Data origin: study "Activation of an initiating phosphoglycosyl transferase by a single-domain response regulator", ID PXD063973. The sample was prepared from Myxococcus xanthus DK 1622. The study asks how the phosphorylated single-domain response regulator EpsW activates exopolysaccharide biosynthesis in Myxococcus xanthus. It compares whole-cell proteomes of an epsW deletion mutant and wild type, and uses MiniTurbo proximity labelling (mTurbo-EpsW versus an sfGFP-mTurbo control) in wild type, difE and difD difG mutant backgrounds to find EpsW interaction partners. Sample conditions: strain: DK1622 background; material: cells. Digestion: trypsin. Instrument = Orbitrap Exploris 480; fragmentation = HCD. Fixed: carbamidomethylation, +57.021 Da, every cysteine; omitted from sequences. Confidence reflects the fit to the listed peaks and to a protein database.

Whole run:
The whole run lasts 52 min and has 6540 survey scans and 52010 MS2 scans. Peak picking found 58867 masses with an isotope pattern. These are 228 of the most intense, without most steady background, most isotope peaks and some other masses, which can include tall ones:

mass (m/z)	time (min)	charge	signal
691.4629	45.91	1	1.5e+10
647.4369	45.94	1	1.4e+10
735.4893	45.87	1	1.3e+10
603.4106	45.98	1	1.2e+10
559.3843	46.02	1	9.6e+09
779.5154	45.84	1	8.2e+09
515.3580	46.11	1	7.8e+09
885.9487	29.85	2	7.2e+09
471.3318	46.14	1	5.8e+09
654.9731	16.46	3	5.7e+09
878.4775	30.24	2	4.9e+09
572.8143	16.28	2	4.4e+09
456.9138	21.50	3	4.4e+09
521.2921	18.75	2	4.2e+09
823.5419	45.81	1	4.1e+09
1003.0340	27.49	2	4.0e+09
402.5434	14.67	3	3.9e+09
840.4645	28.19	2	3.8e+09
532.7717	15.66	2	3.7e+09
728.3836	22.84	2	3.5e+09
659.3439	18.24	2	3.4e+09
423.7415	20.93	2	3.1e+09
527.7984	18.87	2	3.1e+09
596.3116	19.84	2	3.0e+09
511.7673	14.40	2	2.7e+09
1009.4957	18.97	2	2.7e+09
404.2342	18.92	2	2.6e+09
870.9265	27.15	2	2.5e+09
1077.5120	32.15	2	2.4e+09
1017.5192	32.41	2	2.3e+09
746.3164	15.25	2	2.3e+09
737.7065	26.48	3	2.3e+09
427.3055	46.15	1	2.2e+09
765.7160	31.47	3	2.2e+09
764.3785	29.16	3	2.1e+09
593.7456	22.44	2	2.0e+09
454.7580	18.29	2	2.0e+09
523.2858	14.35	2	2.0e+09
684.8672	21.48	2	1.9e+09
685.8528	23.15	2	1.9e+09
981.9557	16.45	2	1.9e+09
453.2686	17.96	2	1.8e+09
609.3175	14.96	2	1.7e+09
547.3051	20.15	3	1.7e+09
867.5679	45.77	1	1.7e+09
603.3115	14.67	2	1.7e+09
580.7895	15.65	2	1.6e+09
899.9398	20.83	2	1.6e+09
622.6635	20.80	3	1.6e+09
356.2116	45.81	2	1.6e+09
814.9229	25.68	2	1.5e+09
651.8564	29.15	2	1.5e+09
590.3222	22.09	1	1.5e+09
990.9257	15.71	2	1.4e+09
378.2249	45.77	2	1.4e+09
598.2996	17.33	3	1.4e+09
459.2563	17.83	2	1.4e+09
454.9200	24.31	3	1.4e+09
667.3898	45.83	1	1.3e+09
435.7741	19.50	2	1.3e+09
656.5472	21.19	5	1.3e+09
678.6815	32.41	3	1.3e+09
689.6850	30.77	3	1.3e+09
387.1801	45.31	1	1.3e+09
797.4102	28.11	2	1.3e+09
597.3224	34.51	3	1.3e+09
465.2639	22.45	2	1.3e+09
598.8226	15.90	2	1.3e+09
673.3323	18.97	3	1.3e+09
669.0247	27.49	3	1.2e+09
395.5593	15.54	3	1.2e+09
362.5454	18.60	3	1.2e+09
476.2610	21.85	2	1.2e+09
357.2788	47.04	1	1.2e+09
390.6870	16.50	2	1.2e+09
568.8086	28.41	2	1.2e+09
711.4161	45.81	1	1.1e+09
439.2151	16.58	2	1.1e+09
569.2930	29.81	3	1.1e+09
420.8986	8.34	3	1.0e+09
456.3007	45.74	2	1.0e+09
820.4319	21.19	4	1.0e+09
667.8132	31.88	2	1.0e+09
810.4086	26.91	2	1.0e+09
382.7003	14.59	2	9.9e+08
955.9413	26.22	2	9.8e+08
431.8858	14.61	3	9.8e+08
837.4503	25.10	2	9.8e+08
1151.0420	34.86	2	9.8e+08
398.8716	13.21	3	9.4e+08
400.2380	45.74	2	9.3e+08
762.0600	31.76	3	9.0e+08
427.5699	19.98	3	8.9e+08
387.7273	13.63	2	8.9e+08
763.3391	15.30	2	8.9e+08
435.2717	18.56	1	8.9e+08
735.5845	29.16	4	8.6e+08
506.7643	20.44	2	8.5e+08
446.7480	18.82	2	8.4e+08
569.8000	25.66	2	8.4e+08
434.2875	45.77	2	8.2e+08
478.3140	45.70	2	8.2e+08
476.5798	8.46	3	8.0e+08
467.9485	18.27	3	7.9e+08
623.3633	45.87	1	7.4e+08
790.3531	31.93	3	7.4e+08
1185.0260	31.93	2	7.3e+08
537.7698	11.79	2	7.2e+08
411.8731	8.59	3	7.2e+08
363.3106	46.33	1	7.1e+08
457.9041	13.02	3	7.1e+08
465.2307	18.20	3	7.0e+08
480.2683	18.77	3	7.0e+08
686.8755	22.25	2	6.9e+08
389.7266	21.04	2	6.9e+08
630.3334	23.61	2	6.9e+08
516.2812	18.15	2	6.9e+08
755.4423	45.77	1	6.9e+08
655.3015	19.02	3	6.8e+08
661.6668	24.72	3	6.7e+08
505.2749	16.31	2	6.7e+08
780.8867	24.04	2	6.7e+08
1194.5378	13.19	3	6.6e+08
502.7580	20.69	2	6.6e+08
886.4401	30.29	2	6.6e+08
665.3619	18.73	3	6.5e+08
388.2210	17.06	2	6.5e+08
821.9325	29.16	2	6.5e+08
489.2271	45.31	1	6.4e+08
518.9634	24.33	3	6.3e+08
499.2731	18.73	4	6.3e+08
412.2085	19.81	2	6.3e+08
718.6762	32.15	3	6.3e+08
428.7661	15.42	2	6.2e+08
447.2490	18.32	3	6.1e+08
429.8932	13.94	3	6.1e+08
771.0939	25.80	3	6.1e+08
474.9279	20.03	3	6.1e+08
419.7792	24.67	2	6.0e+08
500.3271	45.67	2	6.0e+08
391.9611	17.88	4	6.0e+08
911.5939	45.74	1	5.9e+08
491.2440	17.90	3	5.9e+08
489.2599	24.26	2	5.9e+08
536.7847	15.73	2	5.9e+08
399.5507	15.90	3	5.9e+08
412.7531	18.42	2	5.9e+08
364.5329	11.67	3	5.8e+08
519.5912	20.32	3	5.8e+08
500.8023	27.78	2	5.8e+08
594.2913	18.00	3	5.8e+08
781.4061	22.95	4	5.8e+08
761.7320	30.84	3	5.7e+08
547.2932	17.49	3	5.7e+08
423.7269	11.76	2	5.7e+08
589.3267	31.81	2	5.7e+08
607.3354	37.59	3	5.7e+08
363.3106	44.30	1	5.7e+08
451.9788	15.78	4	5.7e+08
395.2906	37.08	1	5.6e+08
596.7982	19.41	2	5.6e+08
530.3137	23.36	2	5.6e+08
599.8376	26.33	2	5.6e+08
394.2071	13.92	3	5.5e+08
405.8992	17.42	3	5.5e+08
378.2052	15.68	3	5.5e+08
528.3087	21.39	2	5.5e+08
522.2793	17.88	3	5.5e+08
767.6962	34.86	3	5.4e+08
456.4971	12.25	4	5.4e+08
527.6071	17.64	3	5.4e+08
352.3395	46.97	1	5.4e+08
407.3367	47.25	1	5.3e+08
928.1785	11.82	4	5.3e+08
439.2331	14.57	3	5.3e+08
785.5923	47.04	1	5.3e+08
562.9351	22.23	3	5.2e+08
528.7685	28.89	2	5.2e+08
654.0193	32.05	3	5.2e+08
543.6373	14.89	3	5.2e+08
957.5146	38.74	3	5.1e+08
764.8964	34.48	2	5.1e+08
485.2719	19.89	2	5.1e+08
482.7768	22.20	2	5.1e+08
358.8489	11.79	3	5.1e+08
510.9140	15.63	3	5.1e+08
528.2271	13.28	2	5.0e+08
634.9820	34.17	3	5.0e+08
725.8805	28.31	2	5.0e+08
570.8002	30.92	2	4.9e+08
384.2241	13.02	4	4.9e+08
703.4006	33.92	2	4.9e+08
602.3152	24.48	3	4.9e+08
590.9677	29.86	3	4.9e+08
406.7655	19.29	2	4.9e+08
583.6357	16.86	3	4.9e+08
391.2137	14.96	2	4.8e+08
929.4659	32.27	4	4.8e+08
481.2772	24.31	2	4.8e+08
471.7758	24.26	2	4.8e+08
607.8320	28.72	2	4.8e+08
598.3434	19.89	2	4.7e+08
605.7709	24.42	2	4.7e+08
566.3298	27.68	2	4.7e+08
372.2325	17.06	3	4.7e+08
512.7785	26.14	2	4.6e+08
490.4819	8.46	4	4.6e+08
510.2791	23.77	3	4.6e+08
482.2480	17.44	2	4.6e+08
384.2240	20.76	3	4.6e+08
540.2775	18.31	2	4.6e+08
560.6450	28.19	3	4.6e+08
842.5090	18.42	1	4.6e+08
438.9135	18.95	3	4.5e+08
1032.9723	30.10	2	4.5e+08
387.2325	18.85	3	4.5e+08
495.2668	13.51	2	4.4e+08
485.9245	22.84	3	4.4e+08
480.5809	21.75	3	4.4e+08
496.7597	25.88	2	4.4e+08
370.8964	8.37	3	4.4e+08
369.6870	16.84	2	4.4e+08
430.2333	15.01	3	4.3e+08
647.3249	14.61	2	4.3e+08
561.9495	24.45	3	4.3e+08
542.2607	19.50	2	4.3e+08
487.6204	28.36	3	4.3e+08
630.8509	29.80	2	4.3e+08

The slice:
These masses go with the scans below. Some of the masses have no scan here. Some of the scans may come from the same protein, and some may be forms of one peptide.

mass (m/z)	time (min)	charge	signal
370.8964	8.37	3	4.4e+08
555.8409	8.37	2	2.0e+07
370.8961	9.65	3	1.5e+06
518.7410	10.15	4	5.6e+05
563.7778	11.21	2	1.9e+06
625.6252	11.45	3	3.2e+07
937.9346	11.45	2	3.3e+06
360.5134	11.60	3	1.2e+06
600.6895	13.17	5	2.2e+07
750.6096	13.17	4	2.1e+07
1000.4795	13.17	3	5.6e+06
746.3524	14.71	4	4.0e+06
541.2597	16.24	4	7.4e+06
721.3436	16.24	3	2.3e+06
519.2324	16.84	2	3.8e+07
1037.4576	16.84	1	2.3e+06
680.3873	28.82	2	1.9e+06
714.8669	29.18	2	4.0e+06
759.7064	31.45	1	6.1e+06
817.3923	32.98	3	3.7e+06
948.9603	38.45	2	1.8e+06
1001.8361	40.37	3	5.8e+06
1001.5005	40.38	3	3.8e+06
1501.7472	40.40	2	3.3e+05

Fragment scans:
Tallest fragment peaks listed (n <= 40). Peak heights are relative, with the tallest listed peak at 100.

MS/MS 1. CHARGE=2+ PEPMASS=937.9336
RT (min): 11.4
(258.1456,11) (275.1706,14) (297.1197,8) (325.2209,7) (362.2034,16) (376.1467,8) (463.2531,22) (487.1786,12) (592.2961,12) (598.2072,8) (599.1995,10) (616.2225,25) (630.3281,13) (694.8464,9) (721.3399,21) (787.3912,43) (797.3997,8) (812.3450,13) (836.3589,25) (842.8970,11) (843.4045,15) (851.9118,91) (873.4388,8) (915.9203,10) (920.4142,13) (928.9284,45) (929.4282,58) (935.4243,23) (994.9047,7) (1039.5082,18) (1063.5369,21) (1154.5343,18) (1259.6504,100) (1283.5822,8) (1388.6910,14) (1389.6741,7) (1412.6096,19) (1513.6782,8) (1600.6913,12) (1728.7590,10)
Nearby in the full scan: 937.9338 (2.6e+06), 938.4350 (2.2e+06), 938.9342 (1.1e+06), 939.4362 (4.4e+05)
Assignment: GDEGQEPVKVDEETSQK
Conf.: almost certain
Lower-ranked matches: -
Annotation: 275.1706 (y2+); 362.2034 (y3+); 463.2531 (y4+); 592.2961 (y5+); 721.3399 (y6+); 836.3589 (y7+); 935.4243 (y8+); 1063.5369 (y9+); 1259.6504 (y11+); 630.3281 (y11++); 1388.6910 (y12+); 694.8464 (y12++); 787.3912 (y14++); 851.9118 (y15++); 487.1786 (b5+); 616.2225 (b6+); 812.3450 (b8+); 1039.5082 (b10+); 1154.5343 (b11+); 1283.5822 (b12+); 1412.6096 (b13+); 1513.6782 (b14+); 1600.6913 (b15+); 1728.7590 (b16+); 258.1456 (y2-NH3+); 842.8970 (y15-H2O++); 843.4045 (y15-NH3++); 598.2072 (b6-H2O+); 599.1995 (b6-NH3+); 928.9284 (p-H2O++); 929.4282 (p-NH3++)

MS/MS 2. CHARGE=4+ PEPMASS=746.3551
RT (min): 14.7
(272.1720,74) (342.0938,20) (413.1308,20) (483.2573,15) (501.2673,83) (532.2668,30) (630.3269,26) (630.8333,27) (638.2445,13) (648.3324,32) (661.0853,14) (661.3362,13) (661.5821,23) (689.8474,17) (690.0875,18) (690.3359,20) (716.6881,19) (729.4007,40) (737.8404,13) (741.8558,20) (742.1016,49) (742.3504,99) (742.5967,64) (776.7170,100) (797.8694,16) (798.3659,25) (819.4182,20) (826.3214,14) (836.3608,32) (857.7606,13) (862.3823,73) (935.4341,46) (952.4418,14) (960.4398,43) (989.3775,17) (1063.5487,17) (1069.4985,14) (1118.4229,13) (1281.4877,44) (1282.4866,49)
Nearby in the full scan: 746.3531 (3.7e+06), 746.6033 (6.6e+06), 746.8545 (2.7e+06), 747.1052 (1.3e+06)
Relative to scan 1, this peptide measures about 1107.54 Da heavier. The peaks in common include scan 1's y7+, y8+ and y11++.
Assignment: (-17.03)-QDDANKPSLRGDEGQEPVKVDEETSQK
Conf.: highly likely
Lower-ranked matches: -
Annotation: 836.3608 (y7+); 935.4341 (y8+); 532.2668 (y9++); 630.3269 (y11++); 776.7170 (y21+++); 819.4182 (y22+++); 661.0853 (y24++++); 342.0938 (b3+); 413.1308 (b4+); 952.4418 (b9+); 797.8694 (b15++); 862.3823 (b16++); 960.4398 (b18++); 638.2445 (b6-NH3+); 741.8558 (p-H2O++++); 742.1016 (p-NH3++++); 630.8333 (y11++ 13C); 661.3362 (y24++++ 13C); 661.5821 (y24++++ 13C2); 742.3504 (p-NH3++++ 13C); 742.5967 (p-NH3++++ 13C2); 798.3659 (b15++ 13C)
Probable second peptide in the scan: PIYEYSCQSCGK/2 at m/z 746.32, with 826.3214 (y7+); 989.3775 (y8+); 1118.4229 (y9+); 1281.4877 (y10+)

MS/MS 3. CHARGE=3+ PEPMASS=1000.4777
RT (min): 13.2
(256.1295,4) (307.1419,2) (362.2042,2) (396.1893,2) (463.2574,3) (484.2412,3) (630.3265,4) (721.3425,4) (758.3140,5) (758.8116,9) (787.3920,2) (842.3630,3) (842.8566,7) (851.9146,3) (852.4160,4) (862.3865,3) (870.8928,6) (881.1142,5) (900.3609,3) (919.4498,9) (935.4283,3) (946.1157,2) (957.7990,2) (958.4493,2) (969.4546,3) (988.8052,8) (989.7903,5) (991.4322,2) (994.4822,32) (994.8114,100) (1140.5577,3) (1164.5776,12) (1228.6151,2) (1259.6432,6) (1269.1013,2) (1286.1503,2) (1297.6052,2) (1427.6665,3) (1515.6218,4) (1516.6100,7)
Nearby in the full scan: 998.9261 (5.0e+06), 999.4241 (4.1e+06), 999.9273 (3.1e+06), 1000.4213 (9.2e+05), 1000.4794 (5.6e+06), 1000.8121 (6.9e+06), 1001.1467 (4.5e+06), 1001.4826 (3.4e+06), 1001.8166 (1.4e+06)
Against scan 2, the neutral mass is about 17.02 Da heavier. Recurring here: that scan's y8+ and y11++. Shifted by that mass, divided by the ion's charge: that scan's b9+ to 969.4546, b16++ to 870.8928.
Assignment: QDDANKPSLRGDEGQEPVKVDEETSQK
Conf.: highly likely
Lower-ranked matches: -
Annotation: 362.2042 (y3+); 463.2574 (y4+); 721.3425 (y6+); 935.4283 (y8+); 1259.6432 (y11+); 630.3265 (y11++); 787.3920 (y14++); 851.9146 (y15++); 1164.5776 (y21++); 1228.6151 (y22++); 919.4498 (y25+++); 957.7990 (y26+++); 969.4546 (b9+); 1297.6052 (b12+); 870.8928 (b16++); 1269.1013 (b23++); 1427.6665 (y26-NH3++); 862.3865 (b16-NH3++); 994.4822 (p-H2O+++); 994.8114 (p-NH3+++); 852.4160 (y15++ 13C)

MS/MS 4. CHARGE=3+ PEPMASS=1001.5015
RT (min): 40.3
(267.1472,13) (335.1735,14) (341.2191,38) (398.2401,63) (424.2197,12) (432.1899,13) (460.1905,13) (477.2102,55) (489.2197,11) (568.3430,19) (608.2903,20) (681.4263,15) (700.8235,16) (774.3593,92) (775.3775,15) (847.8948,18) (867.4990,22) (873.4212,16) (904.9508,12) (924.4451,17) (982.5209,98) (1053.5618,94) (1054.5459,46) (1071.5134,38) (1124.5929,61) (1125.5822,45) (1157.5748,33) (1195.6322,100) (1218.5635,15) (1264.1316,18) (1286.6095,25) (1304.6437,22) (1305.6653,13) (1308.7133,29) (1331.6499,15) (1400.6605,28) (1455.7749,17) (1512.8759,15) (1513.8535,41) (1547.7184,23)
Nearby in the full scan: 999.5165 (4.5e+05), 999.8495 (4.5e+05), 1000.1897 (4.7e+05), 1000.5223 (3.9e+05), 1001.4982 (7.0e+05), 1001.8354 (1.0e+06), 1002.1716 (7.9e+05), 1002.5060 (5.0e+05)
Assignment: AAGYNPPTTQDVANFFIAAAN(+0.98)GELGIGPPK
Conf.: almost certain
Lower-ranked matches: -
Annotation: 341.2191 (y3+); 398.2401 (y4+); 568.3430 (y6+); 681.4263 (y7+); 867.4990 (y9+); 982.5209 (y10+); 1053.5618 (y11+); 1124.5929 (y12+); 1195.6322 (y13+); 1308.7133 (y14+); 1455.7749 (y15+); 477.2102 (b5+); 873.4212 (b9+); 1286.6095 (b13+); 1400.6605 (b14+); 1547.7184 (b15+); 1157.5748 (y23-H2O++); 460.1905 (b5-NH3+); 432.1899 (int. GYNP)

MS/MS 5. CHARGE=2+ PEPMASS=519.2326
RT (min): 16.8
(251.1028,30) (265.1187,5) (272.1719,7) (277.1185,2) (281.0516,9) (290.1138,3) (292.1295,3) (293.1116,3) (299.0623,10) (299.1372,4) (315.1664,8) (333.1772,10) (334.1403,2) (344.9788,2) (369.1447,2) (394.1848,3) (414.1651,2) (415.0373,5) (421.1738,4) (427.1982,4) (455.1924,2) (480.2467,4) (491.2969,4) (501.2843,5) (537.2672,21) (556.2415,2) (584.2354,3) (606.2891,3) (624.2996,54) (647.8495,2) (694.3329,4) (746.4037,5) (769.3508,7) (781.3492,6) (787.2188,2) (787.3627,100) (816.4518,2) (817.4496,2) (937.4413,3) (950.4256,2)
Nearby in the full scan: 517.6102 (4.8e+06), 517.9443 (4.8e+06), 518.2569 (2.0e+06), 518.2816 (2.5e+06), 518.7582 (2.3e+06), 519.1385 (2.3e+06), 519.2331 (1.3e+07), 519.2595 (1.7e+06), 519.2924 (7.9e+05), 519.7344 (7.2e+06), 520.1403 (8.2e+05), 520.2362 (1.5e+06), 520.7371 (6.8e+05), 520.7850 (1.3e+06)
Assignment: SYYSGFEGK
Conf.: almost certain
Lower-ranked matches: -
Annotation: 333.1772 (y3+); 480.2467 (y4+); 537.2672 (y5+); 624.2996 (y6+); 787.3627 (y7+); 394.1848 (y7++); 950.4256 (y8+); 251.1028 (b2+); 414.1651 (b3+); 315.1664 (y3-H2O+); 606.2891 (y6-H2O+); 769.3508 (y7-H2O+); 277.1185 (int. FE); 292.1295 (int. SGF); 334.1403 (int. GFE); 421.1738 (int. SGFE); 455.1924 (int. YSGF)

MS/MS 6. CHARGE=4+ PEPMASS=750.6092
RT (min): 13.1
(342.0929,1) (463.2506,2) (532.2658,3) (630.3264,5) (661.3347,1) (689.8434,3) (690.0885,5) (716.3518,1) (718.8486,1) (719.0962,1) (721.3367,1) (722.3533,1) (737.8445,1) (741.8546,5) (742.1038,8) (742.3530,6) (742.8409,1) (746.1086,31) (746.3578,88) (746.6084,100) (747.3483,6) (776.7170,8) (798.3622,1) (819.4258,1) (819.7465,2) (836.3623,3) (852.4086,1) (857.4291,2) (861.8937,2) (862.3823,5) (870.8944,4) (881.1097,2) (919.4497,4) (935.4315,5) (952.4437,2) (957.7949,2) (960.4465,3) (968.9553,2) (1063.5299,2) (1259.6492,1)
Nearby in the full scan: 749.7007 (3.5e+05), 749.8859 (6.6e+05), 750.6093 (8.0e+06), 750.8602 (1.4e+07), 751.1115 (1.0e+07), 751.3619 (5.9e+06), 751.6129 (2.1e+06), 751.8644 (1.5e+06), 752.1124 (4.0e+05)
Same neutral mass as scan 3, in a different charge state and at about the same time. The peaks in common include scan 3's b16++, y4+, y6+, y8+, y11+, y11++, y25+++ and y26+++.
Assignment: QDDANKPSLRGDEGQEPVKVDEETSQK
Conf.: almost certain
Lower-ranked matches: -
Annotation: 463.2506 (y4+); 721.3367 (y6+); 836.3623 (y7+); 935.4315 (y8+); 1063.5299 (y9+); 532.2658 (y9++); 1259.6492 (y11+); 630.3264 (y11++); 776.7170 (y21+++); 857.4291 (y23+++); 881.1097 (y24+++); 919.4497 (y25+++); 689.8434 (y25++++); 957.7949 (y26+++); 870.8944 (b16++); 968.9553 (b18++); 342.0929 (b3-NH3+); 952.4437 (b9-NH3+); 861.8937 (b16-H2O++); 862.3823 (b16-NH3++); 960.4465 (b18-NH3++); 746.1086 (p-H2O++++); 746.3578 (p-NH3++++); 690.0885 (y25++++ 13C); 746.6084 (p-NH3++++ 13C)

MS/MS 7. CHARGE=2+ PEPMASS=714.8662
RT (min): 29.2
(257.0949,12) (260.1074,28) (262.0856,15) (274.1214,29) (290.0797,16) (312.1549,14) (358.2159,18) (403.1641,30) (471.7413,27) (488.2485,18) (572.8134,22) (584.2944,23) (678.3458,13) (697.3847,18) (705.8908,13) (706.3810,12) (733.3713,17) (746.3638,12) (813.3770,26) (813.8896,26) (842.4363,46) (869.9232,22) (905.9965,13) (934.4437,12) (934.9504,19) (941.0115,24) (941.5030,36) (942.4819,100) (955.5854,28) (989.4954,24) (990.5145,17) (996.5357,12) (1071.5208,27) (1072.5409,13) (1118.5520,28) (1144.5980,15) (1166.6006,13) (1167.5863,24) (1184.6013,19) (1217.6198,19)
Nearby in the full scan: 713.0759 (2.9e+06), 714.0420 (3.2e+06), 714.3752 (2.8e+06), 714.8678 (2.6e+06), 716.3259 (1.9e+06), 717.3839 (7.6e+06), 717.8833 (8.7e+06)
Assignment: MLLEPVQAGEWR
Conf.: highly likely
Lower-ranked matches: -
Annotation: 746.3638 (y6+); 942.4819 (y8+); 471.7413 (y8++); 1071.5208 (y9+); 1184.6013 (y10+); 358.2159 (b3+); 1166.6006 (y10-H2O+); 1167.5863 (y10-NH3+); 584.2944 (y10-NH3++)
Probable second peptide in the scan: LCELCTFVEFPKETPDR/3 at m/z 714.34, with 274.1214 (b2+); 403.1641 (b3+); 488.2485 (y4+); 842.4363 (y7+); 1118.5520 (y9+); 1217.6198 (y10+)

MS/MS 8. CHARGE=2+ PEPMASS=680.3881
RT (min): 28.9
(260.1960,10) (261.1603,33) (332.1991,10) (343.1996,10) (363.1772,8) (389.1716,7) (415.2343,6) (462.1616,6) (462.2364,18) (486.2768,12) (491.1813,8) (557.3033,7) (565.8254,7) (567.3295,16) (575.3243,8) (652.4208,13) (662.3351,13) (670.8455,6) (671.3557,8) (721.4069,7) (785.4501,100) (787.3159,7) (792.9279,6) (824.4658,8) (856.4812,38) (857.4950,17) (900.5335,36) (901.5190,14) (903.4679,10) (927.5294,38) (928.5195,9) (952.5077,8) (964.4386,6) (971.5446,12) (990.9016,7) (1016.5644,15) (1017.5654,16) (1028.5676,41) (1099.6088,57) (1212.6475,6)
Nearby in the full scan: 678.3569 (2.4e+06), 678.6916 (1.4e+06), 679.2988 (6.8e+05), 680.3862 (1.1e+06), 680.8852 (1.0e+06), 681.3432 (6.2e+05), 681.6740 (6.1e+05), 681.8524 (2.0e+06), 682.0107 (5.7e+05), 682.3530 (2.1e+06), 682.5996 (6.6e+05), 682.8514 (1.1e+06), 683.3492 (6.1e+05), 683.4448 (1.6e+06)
Assignment: IFATAAPLLGTER
Conf.: almost certain
Lower-ranked matches: -
Annotation: 462.2364 (y4+); 856.4812 (y8+); 927.5294 (y9+); 1028.5676 (y10+); 1099.6088 (y11+); 261.1603 (b2+); 332.1991 (b3+); 575.3243 (b6+); 785.4501 (b8+); 415.2343 (b4-H2O+); 486.2768 (b5-H2O+); 557.3033 (b6-H2O+)

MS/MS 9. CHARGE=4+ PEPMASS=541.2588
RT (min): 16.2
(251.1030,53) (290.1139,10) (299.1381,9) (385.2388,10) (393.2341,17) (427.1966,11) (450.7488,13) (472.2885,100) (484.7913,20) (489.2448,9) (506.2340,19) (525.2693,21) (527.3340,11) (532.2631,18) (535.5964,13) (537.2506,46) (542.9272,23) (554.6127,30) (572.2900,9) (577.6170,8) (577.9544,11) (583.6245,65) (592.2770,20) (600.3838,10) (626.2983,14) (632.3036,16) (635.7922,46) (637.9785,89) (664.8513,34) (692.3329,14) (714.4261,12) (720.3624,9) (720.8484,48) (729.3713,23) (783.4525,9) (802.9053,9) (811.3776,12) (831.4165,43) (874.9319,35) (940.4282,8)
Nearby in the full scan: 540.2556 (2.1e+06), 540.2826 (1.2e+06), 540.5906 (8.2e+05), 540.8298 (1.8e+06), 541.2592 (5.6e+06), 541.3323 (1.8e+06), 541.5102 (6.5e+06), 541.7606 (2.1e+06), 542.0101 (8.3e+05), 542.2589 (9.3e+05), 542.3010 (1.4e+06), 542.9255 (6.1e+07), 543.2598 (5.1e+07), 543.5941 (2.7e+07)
Assignment: SYYSGFEGKQDDANKPSLR
Conf.: almost certain
Lower-ranked matches: -
Annotation: 472.2885 (y4+); 600.3838 (y5+); 714.4261 (y6+); 393.2341 (y7++); 450.7488 (y8++); 572.2900 (y10++); 664.8513 (y12++); 729.3713 (y13++); 802.9053 (y14++); 831.4165 (y15++); 554.6127 (y15+++); 874.9319 (y16++); 583.6245 (y16+++); 637.9785 (y17+++); 692.3329 (y18+++); 251.1030 (b2+); 720.3624 (y13-H2O++)

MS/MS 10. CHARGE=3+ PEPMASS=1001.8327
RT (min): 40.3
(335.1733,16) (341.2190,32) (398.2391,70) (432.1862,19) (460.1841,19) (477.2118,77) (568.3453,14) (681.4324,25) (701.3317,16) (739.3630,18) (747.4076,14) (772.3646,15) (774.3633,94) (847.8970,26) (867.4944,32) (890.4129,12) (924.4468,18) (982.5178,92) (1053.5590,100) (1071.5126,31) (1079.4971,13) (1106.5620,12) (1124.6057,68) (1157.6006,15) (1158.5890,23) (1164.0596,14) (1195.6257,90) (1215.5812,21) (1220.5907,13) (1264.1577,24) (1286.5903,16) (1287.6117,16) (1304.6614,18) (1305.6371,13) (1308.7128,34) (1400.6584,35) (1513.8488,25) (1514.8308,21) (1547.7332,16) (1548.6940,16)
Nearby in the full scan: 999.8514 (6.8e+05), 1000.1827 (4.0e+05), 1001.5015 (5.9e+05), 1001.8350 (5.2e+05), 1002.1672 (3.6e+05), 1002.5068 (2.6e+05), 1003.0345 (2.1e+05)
Assignment: AAGYNPPTTQDVANFFIAAAN(+0.98)GELGIGPPK at M+1
Conf.: highly likely
Lower-ranked matches: -
Annotation: 341.2190 (y3+); 398.2391 (y4+); 568.3453 (y6+); 681.4324 (y7+); 867.4944 (y9+); 982.5178 (y10+); 1053.5590 (y11+); 1124.6057 (y12+); 1195.6257 (y13+); 1308.7128 (y14+); 477.2118 (b5+); 772.3646 (b8+); 1215.5812 (b12+); 1286.5903 (b13+); 1400.6584 (b14+); 1547.7332 (b15+); 1106.5620 (y12-H2O+); 1157.6006 (y23-H2O++); 460.1841 (b5-NH3+); 432.1862 (int. GYNP)

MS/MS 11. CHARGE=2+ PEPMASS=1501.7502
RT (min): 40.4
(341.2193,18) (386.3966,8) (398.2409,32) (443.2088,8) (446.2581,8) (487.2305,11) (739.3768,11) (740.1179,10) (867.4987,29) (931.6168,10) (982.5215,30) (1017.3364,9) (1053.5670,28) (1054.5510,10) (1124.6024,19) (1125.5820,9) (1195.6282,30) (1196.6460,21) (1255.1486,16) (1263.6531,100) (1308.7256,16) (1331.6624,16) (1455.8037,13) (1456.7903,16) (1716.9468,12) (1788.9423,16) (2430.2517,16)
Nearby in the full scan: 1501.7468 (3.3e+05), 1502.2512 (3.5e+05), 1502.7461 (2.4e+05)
Same neutral mass as scan 4, in a different charge state and at about the same time. The peaks in common include that scan's y4+, y9+, y10+, y11+, y12+, y13+, y14+ and y15+.
Assignment: AAGYNPPTTQDVANFFIAAAN(+0.98)GELGIGPPK
Conf.: highly likely
Lower-ranked matches: -
Annotation: 341.2193 (y3+); 398.2409 (y4+); 867.4987 (y9+); 982.5215 (y10+); 1053.5670 (y11+); 1124.6024 (y12+); 1195.6282 (y13+); 1308.7256 (y14+); 1455.8037 (y15+); 1263.6531 (y25++); 1255.1486 (y25-NH3++)

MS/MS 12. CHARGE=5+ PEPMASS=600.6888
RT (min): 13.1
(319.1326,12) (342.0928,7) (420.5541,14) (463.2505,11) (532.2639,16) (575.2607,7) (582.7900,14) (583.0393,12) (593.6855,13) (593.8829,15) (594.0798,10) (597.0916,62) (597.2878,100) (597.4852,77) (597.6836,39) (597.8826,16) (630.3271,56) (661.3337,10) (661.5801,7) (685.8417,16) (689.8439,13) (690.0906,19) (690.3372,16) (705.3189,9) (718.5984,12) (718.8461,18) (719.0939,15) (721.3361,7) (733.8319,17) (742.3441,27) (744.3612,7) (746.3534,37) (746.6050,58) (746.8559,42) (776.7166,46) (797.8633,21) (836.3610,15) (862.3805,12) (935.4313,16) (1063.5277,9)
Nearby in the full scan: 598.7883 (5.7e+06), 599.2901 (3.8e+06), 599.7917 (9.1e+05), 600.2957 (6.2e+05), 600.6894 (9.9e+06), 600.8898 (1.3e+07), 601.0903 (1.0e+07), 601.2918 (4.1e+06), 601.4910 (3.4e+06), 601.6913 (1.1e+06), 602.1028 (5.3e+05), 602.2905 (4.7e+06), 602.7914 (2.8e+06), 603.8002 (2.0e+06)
Same neutral mass as scan 6, in a different charge state and at about the same time. Shared peaks include scan 6's y4+, y6+, y7+, y8+, y9+, y9++, y11++ and y21+++.
Assignment: QDDANKPSLRGDEGQEPVKVDEETSQK
Conf.: highly likely
Lower-ranked matches: -
Annotation: 463.2505 (y4+); 721.3361 (y6+); 836.3610 (y7+); 935.4313 (y8+); 1063.5277 (y9+); 532.2639 (y9++); 630.3271 (y11++); 420.5541 (y11+++); 744.3612 (y20+++); 776.7166 (y21+++); 742.3441 (b14++); 575.2607 (y5-NH3+); 685.8417 (y12-H2O++); 342.0928 (b3-NH3+); 582.7900 (b11-H2O++); 705.3189 (b13-NH3++); 733.8319 (b14-NH3++); 797.8633 (b15-NH3++); 862.3805 (b16-NH3++); 597.0916 (p-H2O^5); 597.2878 (p-NH3^5); 597.4852 (p-NH3^5 13C); 597.6836 (p-NH3^5 13C2); 597.8826 (p-NH3^5 13C3)

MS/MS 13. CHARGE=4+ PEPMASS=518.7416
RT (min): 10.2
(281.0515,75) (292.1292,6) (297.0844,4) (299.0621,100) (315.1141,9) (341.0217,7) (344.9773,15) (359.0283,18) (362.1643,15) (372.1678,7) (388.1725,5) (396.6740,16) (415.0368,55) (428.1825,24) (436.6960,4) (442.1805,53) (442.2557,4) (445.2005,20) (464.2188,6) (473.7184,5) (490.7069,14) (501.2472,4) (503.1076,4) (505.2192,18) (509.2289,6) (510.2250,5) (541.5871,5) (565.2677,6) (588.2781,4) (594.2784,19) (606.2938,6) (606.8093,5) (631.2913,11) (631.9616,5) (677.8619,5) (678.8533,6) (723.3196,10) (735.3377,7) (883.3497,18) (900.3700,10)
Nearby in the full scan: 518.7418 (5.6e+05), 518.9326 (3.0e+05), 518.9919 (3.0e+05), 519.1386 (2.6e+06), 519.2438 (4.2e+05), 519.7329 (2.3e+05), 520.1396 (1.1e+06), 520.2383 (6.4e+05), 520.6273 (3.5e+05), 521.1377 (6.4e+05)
Assignment: YQSAGESHGLVAHEEASSGR
Conf.: highly likely
Lower-ranked matches: -
Annotation: 606.2938 (y6+); 735.3377 (y7+); 436.6960 (y8++); 606.8093 (y12++); 541.5871 (y16+++); 594.2784 (y18+++); 292.1292 (b2+); 565.2677 (b11++); 588.2781 (y6-H2O+); 428.1825 (y8-NH3++)

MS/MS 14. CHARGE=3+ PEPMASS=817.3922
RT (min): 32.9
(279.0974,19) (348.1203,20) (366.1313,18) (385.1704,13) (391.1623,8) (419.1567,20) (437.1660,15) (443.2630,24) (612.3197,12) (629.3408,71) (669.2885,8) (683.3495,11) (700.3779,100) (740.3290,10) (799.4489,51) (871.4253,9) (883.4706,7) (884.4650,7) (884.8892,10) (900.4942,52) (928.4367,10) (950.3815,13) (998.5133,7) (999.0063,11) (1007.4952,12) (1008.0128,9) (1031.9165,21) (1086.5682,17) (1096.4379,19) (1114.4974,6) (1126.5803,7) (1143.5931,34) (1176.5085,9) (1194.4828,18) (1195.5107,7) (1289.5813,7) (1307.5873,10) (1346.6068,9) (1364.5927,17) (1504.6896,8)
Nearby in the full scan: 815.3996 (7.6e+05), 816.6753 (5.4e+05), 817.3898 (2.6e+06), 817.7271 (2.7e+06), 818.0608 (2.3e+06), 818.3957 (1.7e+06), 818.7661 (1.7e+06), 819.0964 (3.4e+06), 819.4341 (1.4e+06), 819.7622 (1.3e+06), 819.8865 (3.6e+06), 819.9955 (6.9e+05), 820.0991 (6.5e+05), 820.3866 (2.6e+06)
Assignment: not identified

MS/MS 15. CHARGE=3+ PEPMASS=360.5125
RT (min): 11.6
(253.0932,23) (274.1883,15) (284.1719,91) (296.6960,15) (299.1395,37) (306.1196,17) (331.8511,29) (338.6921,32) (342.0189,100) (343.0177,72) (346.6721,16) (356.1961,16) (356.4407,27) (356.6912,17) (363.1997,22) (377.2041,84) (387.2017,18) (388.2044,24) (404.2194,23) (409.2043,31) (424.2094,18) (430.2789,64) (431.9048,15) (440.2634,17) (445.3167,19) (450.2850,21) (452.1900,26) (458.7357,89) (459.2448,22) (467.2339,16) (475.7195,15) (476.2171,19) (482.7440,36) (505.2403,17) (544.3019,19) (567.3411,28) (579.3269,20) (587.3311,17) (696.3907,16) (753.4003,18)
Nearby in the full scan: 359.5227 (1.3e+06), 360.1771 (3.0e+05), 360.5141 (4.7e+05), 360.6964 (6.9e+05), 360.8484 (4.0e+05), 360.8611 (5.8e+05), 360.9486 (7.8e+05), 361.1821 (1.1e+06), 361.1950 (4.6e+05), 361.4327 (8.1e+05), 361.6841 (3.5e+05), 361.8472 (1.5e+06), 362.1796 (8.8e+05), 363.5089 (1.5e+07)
Assignment: YYGEHAAIR
Conf.: almost certain
Lower-ranked matches: -
Annotation: 430.2789 (y4+); 567.3411 (y5+); 284.1719 (y5++); 753.4003 (y7+); 377.2041 (y7++); 458.7357 (y8++); 299.1395 (a2+)

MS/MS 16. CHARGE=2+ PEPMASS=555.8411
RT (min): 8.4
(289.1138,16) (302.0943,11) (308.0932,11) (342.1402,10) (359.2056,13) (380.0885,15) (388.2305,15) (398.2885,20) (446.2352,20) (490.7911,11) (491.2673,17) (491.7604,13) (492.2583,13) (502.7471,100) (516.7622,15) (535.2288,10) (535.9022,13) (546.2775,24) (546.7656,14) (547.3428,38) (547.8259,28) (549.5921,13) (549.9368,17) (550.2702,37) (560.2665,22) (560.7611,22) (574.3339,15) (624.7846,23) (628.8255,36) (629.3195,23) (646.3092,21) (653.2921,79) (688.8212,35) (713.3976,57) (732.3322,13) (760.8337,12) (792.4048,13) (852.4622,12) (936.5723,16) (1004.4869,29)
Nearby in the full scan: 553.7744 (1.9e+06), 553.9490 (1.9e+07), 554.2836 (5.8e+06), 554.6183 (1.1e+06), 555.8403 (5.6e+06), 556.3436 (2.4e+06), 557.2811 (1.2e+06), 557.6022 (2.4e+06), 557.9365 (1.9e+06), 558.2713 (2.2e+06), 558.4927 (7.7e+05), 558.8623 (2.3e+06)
Assignment: LKRPVENVR
Conf.: highly likely
Lower-ranked matches: -
Annotation: 388.2305 (y3+); 713.3976 (y6+); 398.2885 (b3+); 936.5723 (b8+); 852.4622 (y7-NH3+); 490.7911 (y8-NH3++)

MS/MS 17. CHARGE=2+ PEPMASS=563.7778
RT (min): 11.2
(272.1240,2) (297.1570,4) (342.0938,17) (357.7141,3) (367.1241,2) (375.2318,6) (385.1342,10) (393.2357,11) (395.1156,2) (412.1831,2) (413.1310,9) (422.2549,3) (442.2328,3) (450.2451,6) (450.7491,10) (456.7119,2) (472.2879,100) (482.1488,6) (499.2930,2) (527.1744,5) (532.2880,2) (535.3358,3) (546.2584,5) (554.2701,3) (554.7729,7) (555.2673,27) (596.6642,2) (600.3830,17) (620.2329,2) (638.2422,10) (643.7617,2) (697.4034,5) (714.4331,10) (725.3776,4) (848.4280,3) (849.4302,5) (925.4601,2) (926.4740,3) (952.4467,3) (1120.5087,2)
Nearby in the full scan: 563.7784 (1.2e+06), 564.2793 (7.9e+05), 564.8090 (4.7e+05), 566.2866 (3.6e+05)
Relative to scan 2, the neutral mass is about 1855.85 Da lighter. Recurring here: that scan's b3+, b4+ and b9+.
Assignment: (-17.03)-QDDANKPSLR
Conf.: almost certain
Lower-ranked matches: -
Annotation: 375.2318 (y3+); 472.2879 (y4+); 600.3830 (y5+); 714.4331 (y6+); 357.7141 (y6++); 393.2357 (y7++); 450.7491 (y8++); 342.0938 (b3+); 413.1310 (b4+); 527.1744 (b5+); 952.4467 (b9+); 697.4034 (y6-NH3+); 442.2328 (y8-NH3++); 638.2422 (b6-NH3+); 385.1342 (a4+); 554.7729 (p-H2O++); 555.2673 (p-NH3++)

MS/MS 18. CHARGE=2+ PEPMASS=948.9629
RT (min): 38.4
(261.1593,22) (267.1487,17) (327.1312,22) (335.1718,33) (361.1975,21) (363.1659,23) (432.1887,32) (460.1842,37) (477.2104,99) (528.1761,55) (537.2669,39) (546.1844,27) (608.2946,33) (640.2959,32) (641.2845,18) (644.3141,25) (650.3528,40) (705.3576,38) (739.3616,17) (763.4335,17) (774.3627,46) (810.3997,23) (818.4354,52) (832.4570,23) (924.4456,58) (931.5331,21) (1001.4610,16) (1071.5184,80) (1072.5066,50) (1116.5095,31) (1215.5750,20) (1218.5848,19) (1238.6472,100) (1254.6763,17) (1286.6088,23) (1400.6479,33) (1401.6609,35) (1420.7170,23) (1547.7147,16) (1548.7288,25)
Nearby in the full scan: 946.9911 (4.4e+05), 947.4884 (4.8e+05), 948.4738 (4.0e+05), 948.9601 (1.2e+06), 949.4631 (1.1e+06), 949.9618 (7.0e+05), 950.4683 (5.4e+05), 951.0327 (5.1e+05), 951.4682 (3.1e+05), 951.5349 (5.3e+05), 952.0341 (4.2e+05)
Relative to scan 4, this peptide measures about 1105.57 Da lighter. Shared peaks include scan 4's b5+, b13+, b14+ and b15+.
Assignment: AAGYNPPTTQDVANFFIA
Conf.: highly likely
Lower-ranked matches: -
Annotation: 1420.7170 (y13+); 363.1659 (b4+); 477.2104 (b5+); 1001.4610 (b10+); 1116.5095 (b11+); 1215.5750 (b12+); 1286.6088 (b13+); 1400.6479 (b14+); 1547.7147 (b15+); 460.1842 (b5-NH3+); 335.1718 (a4+); 432.1887 (int. GYNP); 640.2959 (int. PPTTQD); 1401.6609 (b14+ 13C); 1548.7288 (b15+ 13C)

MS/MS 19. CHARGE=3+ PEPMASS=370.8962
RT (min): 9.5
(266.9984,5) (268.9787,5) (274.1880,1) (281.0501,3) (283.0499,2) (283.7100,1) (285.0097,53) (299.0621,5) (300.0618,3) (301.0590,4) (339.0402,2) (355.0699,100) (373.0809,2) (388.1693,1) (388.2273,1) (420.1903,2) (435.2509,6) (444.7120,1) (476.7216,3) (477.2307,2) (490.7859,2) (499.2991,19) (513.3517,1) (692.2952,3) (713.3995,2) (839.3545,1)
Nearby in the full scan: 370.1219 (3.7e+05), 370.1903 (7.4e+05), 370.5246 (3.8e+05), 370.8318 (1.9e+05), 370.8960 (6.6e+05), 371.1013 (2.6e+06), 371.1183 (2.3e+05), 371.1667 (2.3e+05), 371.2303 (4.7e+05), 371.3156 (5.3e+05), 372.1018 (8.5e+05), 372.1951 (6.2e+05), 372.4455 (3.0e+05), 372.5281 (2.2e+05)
Assignment: LKRPVENVR
Conf.: highly likely
Lower-ranked matches: -
Annotation: 274.1880 (y2+); 388.2273 (y3+); 713.3995 (y6+); 435.2509 (y7++); 499.2991 (y8++); 490.7859 (y8-NH3++)

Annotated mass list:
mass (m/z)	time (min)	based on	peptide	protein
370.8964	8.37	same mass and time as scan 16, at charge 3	LKRPVENVR	Uncharacterized protein (Q1D2X9)
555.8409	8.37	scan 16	LKRPVENVR	Uncharacterized protein (Q1D2X9)
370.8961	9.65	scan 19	LKRPVENVR	Uncharacterized protein (Q1D2X9)
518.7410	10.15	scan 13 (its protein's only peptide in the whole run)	YQSAGESHGLVAHEEASSGR	non-specific serine/threonine protein kinase (Q1DAC3) (rests on one peptide)
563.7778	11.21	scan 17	(-17.03)-QDDANKPSLR	Uncharacterized protein (Q1D2X9)
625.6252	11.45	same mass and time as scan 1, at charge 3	GDEGQEPVKVDEETSQK	Uncharacterized protein (Q1D2X9)
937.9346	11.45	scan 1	GDEGQEPVKVDEETSQK	Uncharacterized protein (Q1D2X9)
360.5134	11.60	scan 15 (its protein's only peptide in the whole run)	YYGEHAAIR	ABC transporter, ATP-binding protein (Q1DC24) (rests on one peptide)
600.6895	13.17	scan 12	QDDANKPSLRGDEGQEPVKVDEETSQK	Uncharacterized protein (Q1D2X9)
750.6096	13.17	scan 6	QDDANKPSLRGDEGQEPVKVDEETSQK	Uncharacterized protein (Q1D2X9)
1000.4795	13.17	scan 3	QDDANKPSLRGDEGQEPVKVDEETSQK	Uncharacterized protein (Q1D2X9)
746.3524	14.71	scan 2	(-17.03)-QDDANKPSLRGDEGQEPVKVDEETSQK	Uncharacterized protein (Q1D2X9)
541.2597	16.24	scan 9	SYYSGFEGKQDDANKPSLR	Uncharacterized protein (Q1D2X9)
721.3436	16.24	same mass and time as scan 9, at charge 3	SYYSGFEGKQDDANKPSLR	Uncharacterized protein (Q1D2X9)
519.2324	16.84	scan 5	SYYSGFEGK	Uncharacterized protein (Q1D2X9)
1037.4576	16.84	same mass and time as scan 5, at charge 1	SYYSGFEGK	Uncharacterized protein (Q1D2X9)
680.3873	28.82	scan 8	IFATAAPLLGTER	DUF2378 family protein (Q1D9R6)
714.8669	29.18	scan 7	MLLEPVQAGEWR	DUF2378 family protein (Q1D9R6)
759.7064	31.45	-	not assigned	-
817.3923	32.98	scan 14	not assigned	-
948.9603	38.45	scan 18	AAGYNPPTTQDVANFFIA	Uncharacterized protein (Q1D2X9)
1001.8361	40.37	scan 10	AAGYNPPTTQDVANFFIAAAN(+0.98)GELGIGPPK at M+1	Uncharacterized protein (Q1D2X9)
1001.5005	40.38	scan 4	AAGYNPPTTQDVANFFIAAAN(+0.98)GELGIGPPK	Uncharacterized protein (Q1D2X9)
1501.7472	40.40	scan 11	AAGYNPPTTQDVANFFIAAAN(+0.98)GELGIGPPK	Uncharacterized protein (Q1D2X9)

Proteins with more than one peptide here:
- Scans 1, 2, 3, 4, 5, 6, 9, 10, 11, 12, 16, 17, 18 and 19: 8 peptides of Uncharacterized protein (MXAN_4833, Q1D2X9). These scans cover residues 8-16 and 66-131 of its 144 residues.
- Scans 7 and 8: 2 peptides of DUF2378 family protein (MXAN_2387, Q1D9R6). These scans cover residues 106-118 and 136-147 of its 196 residues.